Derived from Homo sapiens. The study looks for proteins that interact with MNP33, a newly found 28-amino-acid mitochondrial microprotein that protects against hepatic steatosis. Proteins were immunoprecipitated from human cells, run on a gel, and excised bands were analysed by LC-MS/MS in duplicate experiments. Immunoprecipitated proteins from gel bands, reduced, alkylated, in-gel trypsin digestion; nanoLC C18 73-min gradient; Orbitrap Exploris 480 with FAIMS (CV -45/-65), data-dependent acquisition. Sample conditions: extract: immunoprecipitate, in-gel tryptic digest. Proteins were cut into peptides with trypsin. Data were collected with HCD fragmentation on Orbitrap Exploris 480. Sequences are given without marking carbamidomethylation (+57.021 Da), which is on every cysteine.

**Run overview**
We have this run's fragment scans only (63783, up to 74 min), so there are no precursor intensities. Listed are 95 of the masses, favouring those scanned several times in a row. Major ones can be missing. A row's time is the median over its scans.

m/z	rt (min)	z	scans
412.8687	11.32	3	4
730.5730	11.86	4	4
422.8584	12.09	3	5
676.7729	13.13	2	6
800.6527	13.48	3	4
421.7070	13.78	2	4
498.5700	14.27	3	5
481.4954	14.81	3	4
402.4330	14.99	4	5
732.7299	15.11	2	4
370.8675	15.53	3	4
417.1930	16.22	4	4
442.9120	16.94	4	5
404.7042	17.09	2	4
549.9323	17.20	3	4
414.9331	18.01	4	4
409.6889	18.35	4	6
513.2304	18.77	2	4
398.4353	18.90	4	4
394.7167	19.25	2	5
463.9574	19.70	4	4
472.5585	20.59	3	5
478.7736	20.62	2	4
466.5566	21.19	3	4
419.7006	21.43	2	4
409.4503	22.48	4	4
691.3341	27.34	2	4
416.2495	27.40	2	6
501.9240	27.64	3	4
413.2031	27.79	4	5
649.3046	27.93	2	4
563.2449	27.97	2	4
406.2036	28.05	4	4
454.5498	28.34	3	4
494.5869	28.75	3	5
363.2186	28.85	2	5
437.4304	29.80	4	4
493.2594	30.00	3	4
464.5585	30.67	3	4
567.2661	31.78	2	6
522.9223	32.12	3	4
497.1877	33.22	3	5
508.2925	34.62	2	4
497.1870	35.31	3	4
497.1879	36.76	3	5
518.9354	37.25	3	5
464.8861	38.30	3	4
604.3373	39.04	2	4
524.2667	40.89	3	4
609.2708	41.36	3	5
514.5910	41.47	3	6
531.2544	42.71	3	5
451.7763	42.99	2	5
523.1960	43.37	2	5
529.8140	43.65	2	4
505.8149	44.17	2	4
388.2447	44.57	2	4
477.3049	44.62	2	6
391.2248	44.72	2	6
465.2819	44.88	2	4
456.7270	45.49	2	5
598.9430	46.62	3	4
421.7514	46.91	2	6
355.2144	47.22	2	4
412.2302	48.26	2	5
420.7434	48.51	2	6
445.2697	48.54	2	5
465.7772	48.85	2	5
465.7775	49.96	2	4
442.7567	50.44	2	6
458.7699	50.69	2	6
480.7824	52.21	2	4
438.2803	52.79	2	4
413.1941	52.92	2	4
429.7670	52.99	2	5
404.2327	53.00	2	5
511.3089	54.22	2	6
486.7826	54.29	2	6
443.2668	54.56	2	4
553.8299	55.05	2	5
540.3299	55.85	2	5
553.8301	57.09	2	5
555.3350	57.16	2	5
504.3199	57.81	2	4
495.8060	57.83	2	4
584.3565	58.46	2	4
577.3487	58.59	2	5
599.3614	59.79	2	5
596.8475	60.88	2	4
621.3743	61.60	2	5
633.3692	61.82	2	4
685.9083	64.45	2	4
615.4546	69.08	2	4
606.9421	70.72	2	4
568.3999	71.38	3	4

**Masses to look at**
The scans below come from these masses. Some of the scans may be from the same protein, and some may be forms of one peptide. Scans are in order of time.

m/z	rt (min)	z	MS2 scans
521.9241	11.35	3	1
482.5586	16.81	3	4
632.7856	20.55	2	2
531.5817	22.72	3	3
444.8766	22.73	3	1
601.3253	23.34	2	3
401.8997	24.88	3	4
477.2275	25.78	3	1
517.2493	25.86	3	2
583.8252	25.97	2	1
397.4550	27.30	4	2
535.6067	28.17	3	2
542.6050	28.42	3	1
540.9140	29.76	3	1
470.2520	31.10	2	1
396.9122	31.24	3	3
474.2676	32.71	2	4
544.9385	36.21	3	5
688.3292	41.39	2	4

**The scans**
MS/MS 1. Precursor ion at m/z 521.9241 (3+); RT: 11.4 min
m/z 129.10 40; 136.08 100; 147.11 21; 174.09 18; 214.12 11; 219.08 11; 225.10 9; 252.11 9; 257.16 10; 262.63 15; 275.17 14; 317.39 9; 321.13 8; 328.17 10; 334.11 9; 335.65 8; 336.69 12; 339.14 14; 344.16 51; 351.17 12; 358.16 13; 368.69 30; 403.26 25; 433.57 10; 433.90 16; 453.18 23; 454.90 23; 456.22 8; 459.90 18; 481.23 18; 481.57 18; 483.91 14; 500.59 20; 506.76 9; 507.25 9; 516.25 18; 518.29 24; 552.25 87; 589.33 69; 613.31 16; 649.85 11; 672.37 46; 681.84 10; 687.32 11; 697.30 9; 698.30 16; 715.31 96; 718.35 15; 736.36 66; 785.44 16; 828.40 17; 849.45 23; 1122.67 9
Annotation: 147.11: y1 +K; 275.17: y2 +Q; 403.26: y3 +K; 518.29: y4 +D; 589.33: y5 +A; 736.36: y6 +M(+15.99); 368.69: y6^2; 849.45: y7 +I; 506.76: y8^2 +Y; 613.31: y10^2 +NV; 681.84: y11^2 +H; 454.90: y11^3; 483.91: y12^3 +S; 339.14: b3 +NSH; 453.18: b4 +N; 552.25: b5 +V; 715.31: b6 +Y; 358.16: b6^2; 828.40: b7 +I; 129.10: y1-H2O; 257.16: y2-H2O; 672.37: y6-CH4SO; 718.35: y6-H2O; 336.69: y6-CH4SO^2; 785.44: y7-CH4SO; 321.13: b3-H2O; 697.30: b6-H2O; 698.30: b6-NH3; 174.09: a2; 687.32: a6; 500.59: p-CH4SO^3; 516.25: p-NH3^3; 214.12: internal NV; 219.08: internal M(+15.99)A; 225.10: internal SH; 252.11: internal HN; 334.11: internal M(+15.99)AD; 136.08: imm Y; 507.25: y8^2 13C
ID: NSHNVYIM(+15.99)ADKQK - firm, 99%
Protein: Green fluorescent protein (GFP, P42212, Aequorea victoria)

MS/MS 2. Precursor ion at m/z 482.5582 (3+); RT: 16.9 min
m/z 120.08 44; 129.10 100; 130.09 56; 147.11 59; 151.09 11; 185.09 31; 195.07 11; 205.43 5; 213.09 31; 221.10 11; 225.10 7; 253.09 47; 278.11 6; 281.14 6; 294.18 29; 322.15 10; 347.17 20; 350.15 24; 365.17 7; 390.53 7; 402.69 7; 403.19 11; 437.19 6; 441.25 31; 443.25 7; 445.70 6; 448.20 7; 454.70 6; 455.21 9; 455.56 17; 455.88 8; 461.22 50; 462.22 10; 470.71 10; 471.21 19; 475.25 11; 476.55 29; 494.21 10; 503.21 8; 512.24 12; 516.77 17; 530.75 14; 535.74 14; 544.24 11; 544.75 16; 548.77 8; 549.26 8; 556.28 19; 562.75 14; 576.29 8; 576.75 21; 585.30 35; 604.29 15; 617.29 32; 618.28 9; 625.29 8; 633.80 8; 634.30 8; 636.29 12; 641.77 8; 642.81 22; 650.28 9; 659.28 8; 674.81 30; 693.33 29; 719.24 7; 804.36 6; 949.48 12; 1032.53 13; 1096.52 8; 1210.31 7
Annotation: 147.11: y1 +K; 294.18: y2 +F; 441.25: y3 +F; 556.28: y4 +D; 693.33: y5 +H; 347.17: y5^2; 949.48: y7 +KQ; 475.25: y7^2; 1096.52: y8 +M(+15.99); 548.77: y8^2; 617.29: y9^2 +H; 674.81: y10^2 +D; 213.09: b2 +PD; 350.15: b3 +H; 445.70: b7^2; 503.21: b8^2 +D; 576.75: b9^2 +F; 650.28: b10^2 +F; 129.10: y1-H2O; 130.09: y1-NH3; 804.36: y6-NH3; 402.69: y6-NH3^2; 1032.53: y8-CH4SO; 516.77: y8-CH4SO^2; 585.30: y9-CH4SO^2; 642.81: y10-CH4SO^2; 195.07: b2-H2O; 437.19: b7-NH3^2; 494.21: b8-H2O^2; 641.77: b10-NH3^2; 185.09: a2; 322.15: a3; 461.22: p-CH4SO^3; 476.55: p-H2O^3; 253.09: internal DH; 120.08: imm F; 549.26: y8^2 13C
ID: PDHM(+15.99)KQHDFFK - firm, 99%
Protein: Green fluorescent protein (GFP, P42212, Aequorea victoria)

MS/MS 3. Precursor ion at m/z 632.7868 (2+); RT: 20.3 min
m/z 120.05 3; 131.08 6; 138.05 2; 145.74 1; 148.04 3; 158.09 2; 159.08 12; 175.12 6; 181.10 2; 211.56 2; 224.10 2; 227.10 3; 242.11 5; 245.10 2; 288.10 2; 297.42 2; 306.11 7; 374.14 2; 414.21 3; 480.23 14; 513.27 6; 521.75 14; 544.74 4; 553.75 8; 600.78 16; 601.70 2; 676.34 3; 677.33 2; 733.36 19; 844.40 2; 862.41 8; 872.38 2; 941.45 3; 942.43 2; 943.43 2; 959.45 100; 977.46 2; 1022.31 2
Annotation: 175.12: y1 +R; 414.21: y3 +QE(-18.01); 513.27: y4 +V; 676.34: y5 +Y; 733.36: y6 +G; 862.41: y7 +E; 959.45: y8 +P; 480.23: y8^2; 553.75: y9^2 +M(+15.99); 159.08: b2 +SA; 306.11: b3 +M(+15.99); 158.09: y1-NH3; 844.40: y7-H2O; 941.45: y8-H2O; 942.43: y8-NH3; 521.75: y9-CH4SO^2; 544.74: y9-H2O^2; 242.11: b3-CH4SO; 288.10: b3-H2O; 131.08: a2; 600.78: p-CH4SO^2; 227.10: internal PE; 245.10: internal M(+15.99)P; 374.14: internal M(+15.99)PE; 943.43: y8-NH3 13C
ID: SAM(+15.99)PEGYVQE(-18.01)R - good, 85%; something unlisted - speculative, 15%
Protein: Green fluorescent protein (GFP, P42212, Aequorea victoria)

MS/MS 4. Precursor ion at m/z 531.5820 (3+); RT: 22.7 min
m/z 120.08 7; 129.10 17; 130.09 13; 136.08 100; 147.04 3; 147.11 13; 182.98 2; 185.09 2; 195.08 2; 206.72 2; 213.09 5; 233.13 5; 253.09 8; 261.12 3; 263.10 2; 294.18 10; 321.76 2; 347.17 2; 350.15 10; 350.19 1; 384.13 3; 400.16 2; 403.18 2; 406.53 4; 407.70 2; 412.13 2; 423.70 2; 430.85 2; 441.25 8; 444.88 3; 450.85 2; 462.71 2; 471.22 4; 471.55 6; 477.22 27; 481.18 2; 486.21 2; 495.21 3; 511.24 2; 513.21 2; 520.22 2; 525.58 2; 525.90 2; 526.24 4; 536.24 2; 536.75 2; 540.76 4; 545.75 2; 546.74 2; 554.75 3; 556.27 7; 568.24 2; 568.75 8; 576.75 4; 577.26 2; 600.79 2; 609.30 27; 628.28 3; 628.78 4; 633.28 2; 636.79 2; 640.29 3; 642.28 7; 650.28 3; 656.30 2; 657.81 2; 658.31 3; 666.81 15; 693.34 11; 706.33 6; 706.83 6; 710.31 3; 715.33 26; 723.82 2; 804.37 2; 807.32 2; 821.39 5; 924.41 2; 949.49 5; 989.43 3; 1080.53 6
Against scan 2, the neutral mass is about 147.07 Da heavier. The peaks in common include that scan's y1, y2, y3, y4, y5, y5^2 and y7. Moved by the same mass, divided by the ion's charge: scan 2's b8^2 to 576.75 (b9^2 here), b9^2 to 650.28 (b10^2 here), b10^2 to 723.82 (b11^2 here).
Annotation: 147.11: y1 +K; 294.18: y2 +F; 441.25: y3 +F; 556.27: y4 +D; 693.34: y5 +H; 347.17: y5^2; 821.39: y6 +Q; 949.49: y7 +K; 1080.53: y8 +M; 540.76: y8^2; 609.30: y9^2 +H; 406.53: y9^3; 666.81: y10^2 +D; 444.88: y10^3; 715.33: y11^2 +P; 477.22: y11^3; 261.12: b2 +YP; 513.21: b4 +DH; 576.75: b9^2; 650.28: b10^2 +F; 723.82: b11^2 +F; 129.10: y1-H2O; 130.09: y1-NH3; 804.37: y6-NH3; 600.79: y9-NH3^2; 657.81: y10-H2O^2; 658.31: y10-NH3^2; 706.33: y11-H2O^2; 706.83: y11-NH3^2; 568.24: b9-NH3^2; 233.13: a2; 525.58: p-H2O^3; 525.90: p-NH3^3; 185.09: internal PD-CO; 213.09: internal PD; 253.09: internal DH; 263.10: internal DF; 350.15: internal PDH; 384.13: internal DHM; 120.08: imm F; 136.08: imm Y; 526.24: p-NH3^3 13C
ID: YPDHMKQHDFFK - firm, 99%
Protein: Green fluorescent protein (GFP, P42212, Aequorea victoria)

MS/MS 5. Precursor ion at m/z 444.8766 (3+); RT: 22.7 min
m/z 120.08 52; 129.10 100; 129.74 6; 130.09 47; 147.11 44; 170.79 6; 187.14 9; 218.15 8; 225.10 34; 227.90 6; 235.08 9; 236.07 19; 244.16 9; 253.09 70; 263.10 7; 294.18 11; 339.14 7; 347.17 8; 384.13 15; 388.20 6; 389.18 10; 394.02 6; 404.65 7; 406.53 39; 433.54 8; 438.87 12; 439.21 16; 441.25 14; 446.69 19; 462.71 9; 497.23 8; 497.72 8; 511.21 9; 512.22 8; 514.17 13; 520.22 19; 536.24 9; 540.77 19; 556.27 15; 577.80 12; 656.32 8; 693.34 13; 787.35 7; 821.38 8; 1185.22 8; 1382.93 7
Relative to scan 4, the neutral mass is about 260.12 Da lighter. Recurring here: scan 4's y1, y2, y3, y4, y5^2, y8^2 and y9^3. Moved by the same mass, divided by the ion's charge: scan 4's b4 to 253.09 (b2 here), b9^2 to 446.69 (b7^2 here), b10^2 to 520.22 (b8^2 here).
Annotation: 147.11: y1 +K; 294.18: y2 +F; 441.25: y3 +F; 556.27: y4 +D; 347.17: y5^2 +H; 540.77: y8^2 +MKQ; 406.53: y9^3 +H; 253.09: b2 +DH; 384.13: b3 +M; 389.18: b6^2 +KQH; 446.69: b7^2 +D; 520.22: b8^2 +F; 129.10: y1-H2O; 130.09: y1-NH3; 235.08: b2-H2O; 225.10: a2; 438.87: p-H2O^3; 263.10: internal DF; 120.08: imm F; 439.21: p-H2O^3 13C
ID: DHMKQHDFFK - firm, 99%
Protein: Green fluorescent protein (GFP, P42212, Aequorea victoria)

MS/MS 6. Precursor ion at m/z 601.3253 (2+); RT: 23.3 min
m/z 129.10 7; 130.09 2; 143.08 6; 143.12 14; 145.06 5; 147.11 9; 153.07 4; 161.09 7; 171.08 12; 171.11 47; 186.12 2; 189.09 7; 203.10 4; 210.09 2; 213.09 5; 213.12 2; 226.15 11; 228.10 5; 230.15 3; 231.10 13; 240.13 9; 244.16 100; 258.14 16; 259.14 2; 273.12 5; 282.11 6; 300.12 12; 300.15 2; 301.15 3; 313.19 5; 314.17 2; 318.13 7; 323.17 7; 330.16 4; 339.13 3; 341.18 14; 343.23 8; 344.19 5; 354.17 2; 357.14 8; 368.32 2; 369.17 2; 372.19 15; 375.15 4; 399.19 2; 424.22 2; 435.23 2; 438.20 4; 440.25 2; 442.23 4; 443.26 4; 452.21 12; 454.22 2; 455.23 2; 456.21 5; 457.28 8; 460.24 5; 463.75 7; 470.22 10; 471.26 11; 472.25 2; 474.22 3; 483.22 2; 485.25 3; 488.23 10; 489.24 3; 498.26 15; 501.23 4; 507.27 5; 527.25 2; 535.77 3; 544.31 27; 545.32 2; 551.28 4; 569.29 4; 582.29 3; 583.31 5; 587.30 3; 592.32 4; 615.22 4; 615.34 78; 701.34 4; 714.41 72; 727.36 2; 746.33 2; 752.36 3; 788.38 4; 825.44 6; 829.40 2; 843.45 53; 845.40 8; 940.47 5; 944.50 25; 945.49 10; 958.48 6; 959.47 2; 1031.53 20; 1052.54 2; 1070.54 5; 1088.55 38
Annotation: 147.11: y1 +K; 244.16: y2 +P; 343.23: y3 +V; 457.28: y4 +N; 544.31: y5 +S; 615.34: y6 +A; 714.41: y7 +V; 843.45: y8 +E; 944.50: y9 +T; 1031.53: y10 +S; 1088.55: y11 +G; 171.11: b2 +LG; 258.14: b3 +S; 488.23: b5 +TE; 587.30: b6 +V; 958.48: b10; 129.10: y1-H2O; 130.09: y1-NH3; 226.15: y2-H2O; 440.25: y4-NH3; 825.44: y8-H2O; 463.75: y9-H2O^2; 507.27: y10-H2O^2; 1070.54: y11-H2O; 535.77: y11-H2O^2; 240.13: b3-H2O; 341.18: b4-H2O; 470.22: b5-H2O; 569.29: b6-H2O; 727.36: b8-H2O; 940.47: b10-H2O; 143.12: a2; 230.15: a3; 460.24: a5; 592.32: p-H2O^2; 145.06: internal GS; 161.09: internal ST-CO; 171.08: internal ST-H2O; 189.09: internal ST; 203.10: internal TE-CO; 213.09: internal TE-H2O; 231.10: internal TE; 273.12: internal ASN; 300.12: internal STE-H2O; 300.15: internal EVA; 301.15: internal SNV; 318.13: internal STE; 330.16: internal TEV; 372.19: internal VASN; 375.15: internal GSTE
ID: LGSTEVASNVPK - firm, 99%
Protein: YTH domain-containing family protein 2 (YTHDF2, Q9Y5A9)

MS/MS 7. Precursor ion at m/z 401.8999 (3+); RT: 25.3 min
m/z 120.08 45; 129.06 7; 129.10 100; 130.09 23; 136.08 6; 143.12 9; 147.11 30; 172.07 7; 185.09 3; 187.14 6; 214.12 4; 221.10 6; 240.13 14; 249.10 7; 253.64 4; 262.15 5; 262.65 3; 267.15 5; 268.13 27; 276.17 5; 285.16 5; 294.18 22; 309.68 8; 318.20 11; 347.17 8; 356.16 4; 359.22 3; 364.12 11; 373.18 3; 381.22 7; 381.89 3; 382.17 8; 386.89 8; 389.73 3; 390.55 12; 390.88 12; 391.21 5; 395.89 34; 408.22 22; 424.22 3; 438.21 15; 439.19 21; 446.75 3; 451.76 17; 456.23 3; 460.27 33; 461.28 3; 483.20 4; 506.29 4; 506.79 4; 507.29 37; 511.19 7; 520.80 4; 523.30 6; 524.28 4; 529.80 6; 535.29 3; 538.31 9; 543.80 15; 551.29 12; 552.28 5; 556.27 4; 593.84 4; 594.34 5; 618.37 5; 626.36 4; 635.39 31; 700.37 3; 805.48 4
Annotation: 147.11: y1 +K; 294.18: y2 +F; 408.22: y3 +N; 507.29: y4 +V; 635.39: y5 +K; 318.20: y5^2; 805.48: y7 +GI; 460.27: y8^2 +N; 538.31: y9^2 +K(+27.99); 285.16: b2 +QK(+27.99); 129.10: y1-H2O; 130.09: y1-NH3; 276.17: y2-H2O; 618.37: y5-NH3; 309.68: y5-NH3^2; 451.76: y8-NH3^2; 529.80: y9-NH3^2; 267.15: b2-H2O; 268.13: b2-NH3; 382.17: b3-NH3; 438.21: b4-H2O; 439.19: b4-NH3; 551.29: b5-H2O; 552.28: b5-NH3; 389.73: b7-H2O^2; 446.75: b8-H2O^2; 395.89: p-H2O^3; 172.07: internal NG; 214.12: internal VN; 120.08: imm F
ID: QK(+27.99)NGIKVNFK - good, 90%
Protein: Green fluorescent protein (GFP, P42212, Aequorea victoria)

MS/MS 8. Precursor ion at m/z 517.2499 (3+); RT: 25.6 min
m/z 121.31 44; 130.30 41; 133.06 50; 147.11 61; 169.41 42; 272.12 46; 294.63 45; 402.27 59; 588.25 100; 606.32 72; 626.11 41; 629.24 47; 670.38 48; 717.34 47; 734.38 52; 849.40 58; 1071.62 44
Annotation: 147.11: y1 +K; 402.27: y4 +AAL; 606.32: y6 +GM(+15.99); 734.38: y7 +Q; 849.40: y8 +D; 588.25: b6; 670.38: y7-CH4SO
ID: APGM(+15.99)NTIDQGM(+15.99)AALK - fair, 80%; AP(+15.99)GMNTIDQGM(+15.99)AALK - speculative, 10%
Protein: YTH domain-containing family protein 2 (YTHDF2, Q9Y5A9)

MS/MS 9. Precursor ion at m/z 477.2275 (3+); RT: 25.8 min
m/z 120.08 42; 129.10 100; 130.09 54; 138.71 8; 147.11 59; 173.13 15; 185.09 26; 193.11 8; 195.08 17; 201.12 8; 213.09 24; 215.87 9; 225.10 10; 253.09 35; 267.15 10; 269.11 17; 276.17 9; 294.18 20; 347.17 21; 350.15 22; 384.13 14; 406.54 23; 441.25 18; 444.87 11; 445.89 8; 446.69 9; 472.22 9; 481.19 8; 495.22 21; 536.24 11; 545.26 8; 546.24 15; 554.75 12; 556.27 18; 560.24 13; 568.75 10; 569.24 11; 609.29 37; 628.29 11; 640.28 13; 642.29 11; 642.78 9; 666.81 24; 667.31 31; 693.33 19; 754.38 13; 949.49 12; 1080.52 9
Relative to scan 2, this peptide measures about 15.99 Da lighter. The peaks in common include scan 2's b3, y1, y2, y3, y4, y5, y5^2 and y7. Moved by the same mass, divided by the ion's charge: scan 2's b8^2 to 495.22, b9^2 to 568.75, b10^2 to 642.29, y8 to 1080.52, y9^2 to 609.29.
Annotation: 147.11: y1 +K; 294.18: y2 +F; 441.25: y3 +F; 556.27: y4 +D; 693.33: y5 +H; 347.17: y5^2; 949.49: y7 +KQ; 1080.52: y8 +M; 609.29: y9^2 +H; 406.54: y9^3; 666.81: y10^2 +D; 444.87: y10^3; 213.09: b2 +PD; 350.15: b3 +H; 481.19: b4 +M; 495.22: b8^2; 568.75: b9^2 +F; 642.29: b10^2 +F; 129.10: y1-H2O; 130.09: y1-NH3; 276.17: y2-H2O; 195.08: b2-H2O; 560.24: b9-NH3^2; 185.09: a2; 225.10: internal DH-CO; 253.09: internal DH; 269.11: internal HM; 384.13: internal DHM; 120.08: imm F; 667.31: y10^2 13C
ID: PDHMKQHDFFK - firm, 99%
Protein: Green fluorescent protein (GFP, P42212, Aequorea victoria)

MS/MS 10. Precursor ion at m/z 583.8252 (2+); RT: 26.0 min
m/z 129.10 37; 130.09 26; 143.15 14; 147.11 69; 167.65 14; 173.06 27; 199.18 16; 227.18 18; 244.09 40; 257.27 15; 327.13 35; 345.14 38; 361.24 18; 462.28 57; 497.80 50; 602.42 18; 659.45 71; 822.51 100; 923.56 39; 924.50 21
Annotation: 147.11: y1 +K; 361.24: y3 +TL; 602.42: y5 +KL; 659.45: y6 +G; 822.51: y7 +Y; 923.56: y8 +T; 462.28: y8^2; 497.80: y9^2 +A; 173.06: b2 +GD; 244.09: b3 +A; 345.14: b4 +T; 129.10: y1-H2O; 130.09: y1-NH3; 327.13: b4-H2O
ID: GDATYGKLTLK - firm, 99%
Protein: Green fluorescent protein (GFP, P42212, Aequorea victoria)

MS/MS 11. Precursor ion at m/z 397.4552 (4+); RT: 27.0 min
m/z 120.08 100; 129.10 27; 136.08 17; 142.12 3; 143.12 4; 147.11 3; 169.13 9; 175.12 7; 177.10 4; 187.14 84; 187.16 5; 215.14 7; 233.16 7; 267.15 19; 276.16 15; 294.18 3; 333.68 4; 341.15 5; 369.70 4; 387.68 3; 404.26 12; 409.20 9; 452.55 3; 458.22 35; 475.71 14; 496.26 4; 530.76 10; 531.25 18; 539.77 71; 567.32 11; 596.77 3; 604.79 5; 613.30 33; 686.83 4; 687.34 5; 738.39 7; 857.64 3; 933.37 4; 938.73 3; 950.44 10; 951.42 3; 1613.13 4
Annotation: 175.12: y1 +R; 276.16: y2 +T; 404.26: y3 +K; 567.32: y4 +Y; 738.39: y6 +GN; 369.70: y6^2; 950.44: y8 +D(-18.01)D; 475.71: y8^2; 539.77: y9^2 +K; 613.30: y10^2 +F; 409.20: y10^3; 686.83: y11^2 +F; 458.22: y11^3; 215.14: b2 +TI; 530.76: y9-H2O^2; 531.25: y9-NH3^2; 604.79: y10-NH3^2; 187.14: a2; 341.15: internal KD(-18.01)D; 120.08: imm F; 136.08: imm Y; 687.34: y11^2 13C
ID: TIFFKD(-18.01)DGNYKTR - tentative, 45%; TIFFKDD(-18.01)GNYKTR - tentative, 45%
Protein: Green fluorescent protein (GFP, P42212, Aequorea victoria)

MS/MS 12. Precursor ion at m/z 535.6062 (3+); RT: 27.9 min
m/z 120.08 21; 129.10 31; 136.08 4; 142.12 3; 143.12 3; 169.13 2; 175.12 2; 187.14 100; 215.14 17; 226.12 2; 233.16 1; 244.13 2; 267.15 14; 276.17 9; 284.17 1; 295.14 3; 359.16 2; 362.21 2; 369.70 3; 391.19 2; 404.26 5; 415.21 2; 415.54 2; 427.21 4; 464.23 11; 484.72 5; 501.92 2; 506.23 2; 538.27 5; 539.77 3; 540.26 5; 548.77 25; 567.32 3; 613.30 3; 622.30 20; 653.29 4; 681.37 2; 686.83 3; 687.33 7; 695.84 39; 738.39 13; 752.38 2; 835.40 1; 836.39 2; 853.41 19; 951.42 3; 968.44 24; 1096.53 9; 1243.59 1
Annotation: 175.12: y1 +R; 276.17: y2 +T; 404.26: y3 +K; 567.32: y4 +Y; 284.17: y4^2; 681.37: y5 +N; 738.39: y6 +G; 369.70: y6^2; 853.41: y7 +D; 427.21: y7^2; 968.44: y8 +D; 484.72: y8^2; 1096.53: y9 +K; 548.77: y9^2; 1243.59: y10 +F; 622.30: y10^2; 695.84: y11^2 +F; 464.23: y11^3; 501.92: y12^3 +I; 215.14: b2 +TI; 362.21: b3 +F; 835.40: y7-H2O; 836.39: y7-NH3; 951.42: y8-NH3; 539.77: y9-H2O^2; 540.26: y9-NH3^2; 613.30: y10-H2O^2; 686.83: y11-H2O^2; 687.33: y11-NH3^2; 187.14: a2; 244.13: internal KD; 267.15: internal FF-CO; 295.14: internal FF; 359.16: internal KDD; 391.19: internal FKD; 506.23: internal FKDD; 538.27: internal FFKD; 120.08: imm F; 136.08: imm Y
ID: TIFFKDDGNYKTR - firm, 99%
Protein: Green fluorescent protein (GFP, P42212, Aequorea victoria)

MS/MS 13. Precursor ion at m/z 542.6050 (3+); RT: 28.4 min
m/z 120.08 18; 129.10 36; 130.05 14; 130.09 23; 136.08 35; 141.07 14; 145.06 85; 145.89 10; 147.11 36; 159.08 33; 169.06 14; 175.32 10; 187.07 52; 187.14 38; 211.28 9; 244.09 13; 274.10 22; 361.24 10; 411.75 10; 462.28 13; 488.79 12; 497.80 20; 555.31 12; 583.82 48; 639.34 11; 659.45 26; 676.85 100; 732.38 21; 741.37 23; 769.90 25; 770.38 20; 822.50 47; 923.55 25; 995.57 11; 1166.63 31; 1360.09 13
Against scan 10, the neutral mass is about 459.16 Da heavier. The peaks in common include scan 10's y1, y3, y6, y7, y8, y8^2 and y9^2.
Annotation: 147.11: y1 +K; 361.24: y3 +TL; 659.45: y6 +GKL; 822.50: y7 +Y; 411.75: y7^2; 923.55: y8 +T; 462.28: y8^2; 497.80: y9^2 +A; 555.31: y10^2 +D; 1166.63: y11 +G; 583.82: y11^2; 676.85: y13^2 +GE; 741.37: y14^2 +E; 769.90: y15^2 +G; 145.06: b2 +SG; 274.10: b3 +E; 129.10: y1-H2O; 130.09: y1-NH3; 488.79: y9-H2O^2; 639.34: y12-H2O^2; 732.38: y14-H2O^2; 159.08: internal GE-CO; 169.06: internal GE-H2O; 187.07: internal GE; 136.08: imm Y
ID: SGEGEGDATYGKLTLK - firm, 99%
Protein: Green fluorescent protein (GFP, P42212, Aequorea victoria)

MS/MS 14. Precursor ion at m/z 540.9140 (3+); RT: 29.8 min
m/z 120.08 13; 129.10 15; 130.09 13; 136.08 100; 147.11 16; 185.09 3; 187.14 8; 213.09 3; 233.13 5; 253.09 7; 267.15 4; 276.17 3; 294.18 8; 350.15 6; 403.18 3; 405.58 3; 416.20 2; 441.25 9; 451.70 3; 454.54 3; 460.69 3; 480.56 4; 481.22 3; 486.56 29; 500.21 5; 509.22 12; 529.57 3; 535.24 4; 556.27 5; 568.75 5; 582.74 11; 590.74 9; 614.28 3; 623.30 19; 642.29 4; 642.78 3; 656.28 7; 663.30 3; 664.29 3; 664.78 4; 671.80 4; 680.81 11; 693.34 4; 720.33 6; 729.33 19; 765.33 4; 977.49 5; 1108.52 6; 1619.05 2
Relative to scan 4, this peptide measures about 28.00 Da heavier. Shared peaks include that scan's y1, y2, y3, y4 and y5. Moved by the same mass, divided by the ion's charge: scan 4's b9^2 to 590.74, y7 to 977.49, y8 to 1108.52, y9^2 to 623.30, y10^2 to 680.81.
Annotation: 147.11: y1 +K; 294.18: y2 +F; 441.25: y3 +F; 556.27: y4 +D; 693.34: y5 +H; 977.49: y7 +K(+27.99)Q; 1108.52: y8 +M; 623.30: y9^2 +H; 680.81: y10^2 +D; 729.33: y11^2 +P; 486.56: y11^3; 590.74: b9^2; 129.10: y1-H2O; 130.09: y1-NH3; 276.17: y2-H2O; 614.28: y9-H2O^2; 671.80: y10-H2O^2; 720.33: y11-H2O^2; 233.13: a2; 535.24: p-NH3^3; 185.09: internal PD-CO; 213.09: internal PD; 253.09: internal DH; 350.15: internal PDH; 416.20: internal MK(+27.99)Q; 765.33: internal PDHMK(+27.99)Q; 120.08: imm F; 136.08: imm Y
ID: YPDHMK(+27.99)QHDFFK - good, 85%; something unlisted - speculative, 15%
Protein: Green fluorescent protein (GFP, P42212, Aequorea victoria)

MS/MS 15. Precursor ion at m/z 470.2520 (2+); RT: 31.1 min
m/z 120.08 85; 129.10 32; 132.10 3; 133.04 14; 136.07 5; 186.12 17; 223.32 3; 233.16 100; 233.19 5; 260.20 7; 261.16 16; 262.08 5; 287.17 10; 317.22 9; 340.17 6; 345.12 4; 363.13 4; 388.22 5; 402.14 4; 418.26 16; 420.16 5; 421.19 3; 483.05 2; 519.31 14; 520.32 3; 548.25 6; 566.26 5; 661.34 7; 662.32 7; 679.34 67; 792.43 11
Annotation: 132.10: y1 +L; 260.20: y2 +K; 317.22: y3 +G; 418.26: y4 +T; 519.31: y5 +T; 679.34: y6 +C; 340.17: y6^2; 792.43: y7 +I; 261.16: b2 +FI; 421.19: b3 +C; 661.34: y6-H2O; 662.32: y6-NH3; 233.16: a2; 186.12: internal GK; 262.08: internal CT; 287.17: internal TGK; 345.12: internal CTT-H2O; 363.13: internal CTT; 388.22: internal TTGK; 420.16: internal CTTG; 120.08: imm F; 133.04: imm C(cam)
ID: FICTTGKL - firm, 99%
Protein: Green fluorescent protein (GFP, P42212, Aequorea victoria)

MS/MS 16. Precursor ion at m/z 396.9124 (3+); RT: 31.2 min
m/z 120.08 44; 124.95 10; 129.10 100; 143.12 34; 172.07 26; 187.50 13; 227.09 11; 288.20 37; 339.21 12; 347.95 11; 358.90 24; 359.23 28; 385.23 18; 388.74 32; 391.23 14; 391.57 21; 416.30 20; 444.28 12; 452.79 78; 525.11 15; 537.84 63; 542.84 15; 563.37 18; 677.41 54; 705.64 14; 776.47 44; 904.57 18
Annotation: 288.20: y2 +IR; 416.30: y3 +K; 563.37: y4 +F; 677.41: y5 +N; 339.21: y5^2; 776.47: y6 +V; 388.74: y6^2; 904.57: y7 +K; 452.79: y7^2; 537.84: y9^2 +GI; 358.90: y9^3; 172.07: b2 +NG; 444.28: y7-NH3^2; 391.23: p-NH3^3; 120.08: imm F; 359.23: y9^3 13C
ID: NGIKVNFKIR - firm, 99%
Protein: Green fluorescent protein (GFP, P42212, Aequorea victoria)

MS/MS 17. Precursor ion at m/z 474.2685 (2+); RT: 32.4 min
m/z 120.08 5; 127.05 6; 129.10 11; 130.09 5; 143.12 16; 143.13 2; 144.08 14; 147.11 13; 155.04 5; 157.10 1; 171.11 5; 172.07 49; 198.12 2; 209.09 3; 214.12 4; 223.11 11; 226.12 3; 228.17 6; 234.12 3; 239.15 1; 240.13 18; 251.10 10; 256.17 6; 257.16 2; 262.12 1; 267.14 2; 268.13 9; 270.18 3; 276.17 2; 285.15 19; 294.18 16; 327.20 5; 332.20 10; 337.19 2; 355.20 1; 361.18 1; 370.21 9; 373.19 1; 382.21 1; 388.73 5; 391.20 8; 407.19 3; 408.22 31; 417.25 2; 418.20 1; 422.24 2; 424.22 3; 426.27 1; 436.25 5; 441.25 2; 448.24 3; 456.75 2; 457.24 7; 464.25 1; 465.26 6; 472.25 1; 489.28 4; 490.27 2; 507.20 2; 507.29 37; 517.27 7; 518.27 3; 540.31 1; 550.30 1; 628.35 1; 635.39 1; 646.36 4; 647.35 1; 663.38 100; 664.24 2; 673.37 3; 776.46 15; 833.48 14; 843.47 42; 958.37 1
Against scan 7, the neutral mass is about 256.16 Da lighter. Shared peaks include scan 7's y1, y2, y3 and y4. Shifted by that mass, divided by the ion's charge: that scan's y8^2 to 332.20 (y5^2 here).
Annotation: 147.11: y1 +K; 294.18: y2 +F; 408.22: y3 +N; 507.29: y4 +V; 663.38: y5 +K(+27.99); 332.20: y5^2; 776.46: y6 +I; 388.73: y6^2; 833.48: y7 +G; 417.25: y7^2; 172.07: b2 +NG; 285.15: b3 +I; 441.25: b4 +K(+27.99); 540.31: b5 +V; 129.10: y1-H2O; 130.09: y1-NH3; 276.17: y2-H2O; 391.20: y3-NH3; 489.28: y4-H2O; 646.36: y5-NH3; 155.04: b2-NH3; 267.14: b3-H2O; 268.13: b3-NH3; 424.22: b4-NH3; 144.08: a2; 257.16: a3; 465.26: p-H2O^2; 143.12: internal GI-CO; 171.11: internal GI; 214.12: internal VN; 228.17: internal K(+27.99)V-CO; 234.12: internal NF-CO; 256.17: internal K(+27.99)V; 262.12: internal NF; 270.18: internal IK(+27.99); 327.20: internal GIK(+27.99); 361.18: internal VNF; 370.21: internal K(+27.99)VN; 426.27: internal GIK(+27.99)V; 517.27: internal K(+27.99)VNF; 120.08: imm F
ID: NGIK(+27.99)VNFK - good, 90%
Protein: Green fluorescent protein (GFP, P42212, Aequorea victoria)

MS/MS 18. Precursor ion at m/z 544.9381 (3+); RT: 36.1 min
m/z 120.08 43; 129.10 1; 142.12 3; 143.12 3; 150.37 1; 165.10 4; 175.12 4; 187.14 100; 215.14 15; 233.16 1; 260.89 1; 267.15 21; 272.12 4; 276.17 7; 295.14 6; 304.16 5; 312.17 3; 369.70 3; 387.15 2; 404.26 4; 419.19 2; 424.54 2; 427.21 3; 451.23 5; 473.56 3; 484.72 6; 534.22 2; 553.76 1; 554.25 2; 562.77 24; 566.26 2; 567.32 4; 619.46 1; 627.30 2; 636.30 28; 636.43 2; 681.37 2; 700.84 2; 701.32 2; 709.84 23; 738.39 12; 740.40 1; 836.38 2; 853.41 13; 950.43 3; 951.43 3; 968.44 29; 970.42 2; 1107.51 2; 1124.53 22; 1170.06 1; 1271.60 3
Compared with scan 12, this peptide measures about 28.00 Da heavier. Shared peaks include that scan's y4, y5, y6, y6^2, y7, y7^2, y8 and y8^2. Shifted by that mass, divided by the ion's charge: that scan's y9 to 1124.53, y9^2 to 562.77, y10 to 1271.60, y10^2 to 636.30, y11^2 to 709.84.
Annotation: 175.12: y1 +R; 276.17: y2 +T; 404.26: y3 +K; 567.32: y4 +Y; 681.37: y5 +N; 738.39: y6 +G; 369.70: y6^2; 853.41: y7 +D; 427.21: y7^2; 968.44: y8 +D; 484.72: y8^2; 1124.53: y9 +K(+27.99); 562.77: y9^2; 1271.60: y10 +F; 636.30: y10^2; 424.54: y10^3; 709.84: y11^2 +F; 473.56: y11^3; 215.14: b2 +TI; 836.38: y7-NH3; 950.43: y8-H2O; 1107.51: y9-NH3; 553.76: y9-H2O^2; 554.25: y9-NH3^2; 627.30: y10-H2O^2; 700.84: y11-H2O^2; 701.32: y11-NH3^2; 187.14: a2; 267.15: internal FF-CO; 272.12: internal K(+27.99)D; 295.14: internal FF; 304.16: internal FK(+27.99); 387.15: internal K(+27.99)DD; 419.19: internal FK(+27.99)D; 451.23: internal FFK(+27.99); 534.22: internal FK(+27.99)DD; 566.26: internal FFK(+27.99)D; 120.08: imm F; 951.43: y8-H2O 13C
ID: TIFFK(+27.99)DDGNYKTR - good, 90%
Protein: Green fluorescent protein (GFP, P42212, Aequorea victoria)

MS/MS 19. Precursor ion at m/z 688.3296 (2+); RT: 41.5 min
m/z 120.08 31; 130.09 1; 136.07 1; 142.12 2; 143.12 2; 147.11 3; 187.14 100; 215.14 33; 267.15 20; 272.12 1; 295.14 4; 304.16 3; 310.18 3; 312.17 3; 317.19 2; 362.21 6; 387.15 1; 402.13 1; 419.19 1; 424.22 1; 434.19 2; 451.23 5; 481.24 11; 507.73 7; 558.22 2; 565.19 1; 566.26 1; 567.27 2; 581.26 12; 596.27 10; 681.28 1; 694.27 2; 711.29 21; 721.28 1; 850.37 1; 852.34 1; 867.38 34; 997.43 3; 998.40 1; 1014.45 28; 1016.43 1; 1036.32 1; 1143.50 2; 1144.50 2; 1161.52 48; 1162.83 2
Relative to scan 18, the neutral mass is about 257.15 Da lighter. The peaks in common include that scan's b2. Moved by the same mass: that scan's y3 to 147.11 (y1 here), y4 to 310.18 (y2 here), y6 to 481.24 (y4 here), y7 to 596.27 (y5 here), y8 to 711.29 (y6 here).
Annotation: 147.11: y1 +K; 310.18: y2 +Y; 481.24: y4 +GN; 596.27: y5 +D; 711.29: y6 +D; 867.38: y7 +K(+27.99); 434.19: y7^2; 1014.45: y8 +F; 507.73: y8^2; 1161.52: y9 +F; 581.26: y9^2; 215.14: b2 +TI; 362.21: b3 +F; 130.09: y1-NH3; 694.27: y6-NH3; 1143.50: y9-H2O; 187.14: a2; 267.15: internal FF-CO; 272.12: internal K(+27.99)D; 295.14: internal FF; 304.16: internal FK(+27.99); 387.15: internal K(+27.99)DD; 402.13: internal DDGN; 419.19: internal FK(+27.99)D; 451.23: internal FFK(+27.99); 566.26: internal FFK(+27.99)D; 120.08: imm F; 136.07: imm Y; 1144.50: y9-H2O 13C
ID: TIFFK(+27.99)DDGNYK - good, 90%
Protein: Green fluorescent protein (GFP, P42212, Aequorea victoria)

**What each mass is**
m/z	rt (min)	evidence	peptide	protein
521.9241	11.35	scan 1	NSHNVYIM(+15.99)ADKQK	GFP
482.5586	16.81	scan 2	PDHM(+15.99)KQHDFFK	GFP
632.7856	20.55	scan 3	SAM(+15.99)PEGYVQE(-18.01)R	GFP
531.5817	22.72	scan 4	YPDHMKQHDFFK	GFP
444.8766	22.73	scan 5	DHMKQHDFFK	GFP
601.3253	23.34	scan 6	LGSTEVASNVPK	YTHDF2
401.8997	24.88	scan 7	QK(+27.99)NGIKVNFK	GFP
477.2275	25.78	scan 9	PDHMKQHDFFK	GFP
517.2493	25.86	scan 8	APGM(+15.99)NTIDQGM(+15.99)AALK (site uncertain)	YTHDF2
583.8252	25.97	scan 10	GDATYGKLTLK	GFP
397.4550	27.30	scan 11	TIFFKD(-18.01)DGNYKTR (site uncertain)	GFP
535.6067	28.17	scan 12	TIFFKDDGNYKTR	GFP
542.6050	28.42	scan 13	SGEGEGDATYGKLTLK	GFP
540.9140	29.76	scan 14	YPDHMK(+27.99)QHDFFK	GFP
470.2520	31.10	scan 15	FICTTGKL	GFP
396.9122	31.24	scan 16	NGIKVNFKIR	GFP
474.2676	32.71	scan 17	NGIK(+27.99)VNFK	GFP
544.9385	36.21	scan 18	TIFFK(+27.99)DDGNYKTR	GFP
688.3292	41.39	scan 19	TIFFK(+27.99)DDGNYK	GFP

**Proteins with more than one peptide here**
- Scans 1, 2, 3, 4, 5, 7, 9, 10, 11, 12, 13, 14, 15, 16, 17, 18 and 19: 13 peptides of Green fluorescent protein (GFP, P42212, Aequorea victoria). These scans cover residues 30-53, 74-109 and 146-168 of its 238 residues.
- Scans 6 and 8: 2 peptides of YTH domain-containing family protein 2 (YTHDF2, Q9Y5A9). These scans cover residues 179-205 of its 579 residues.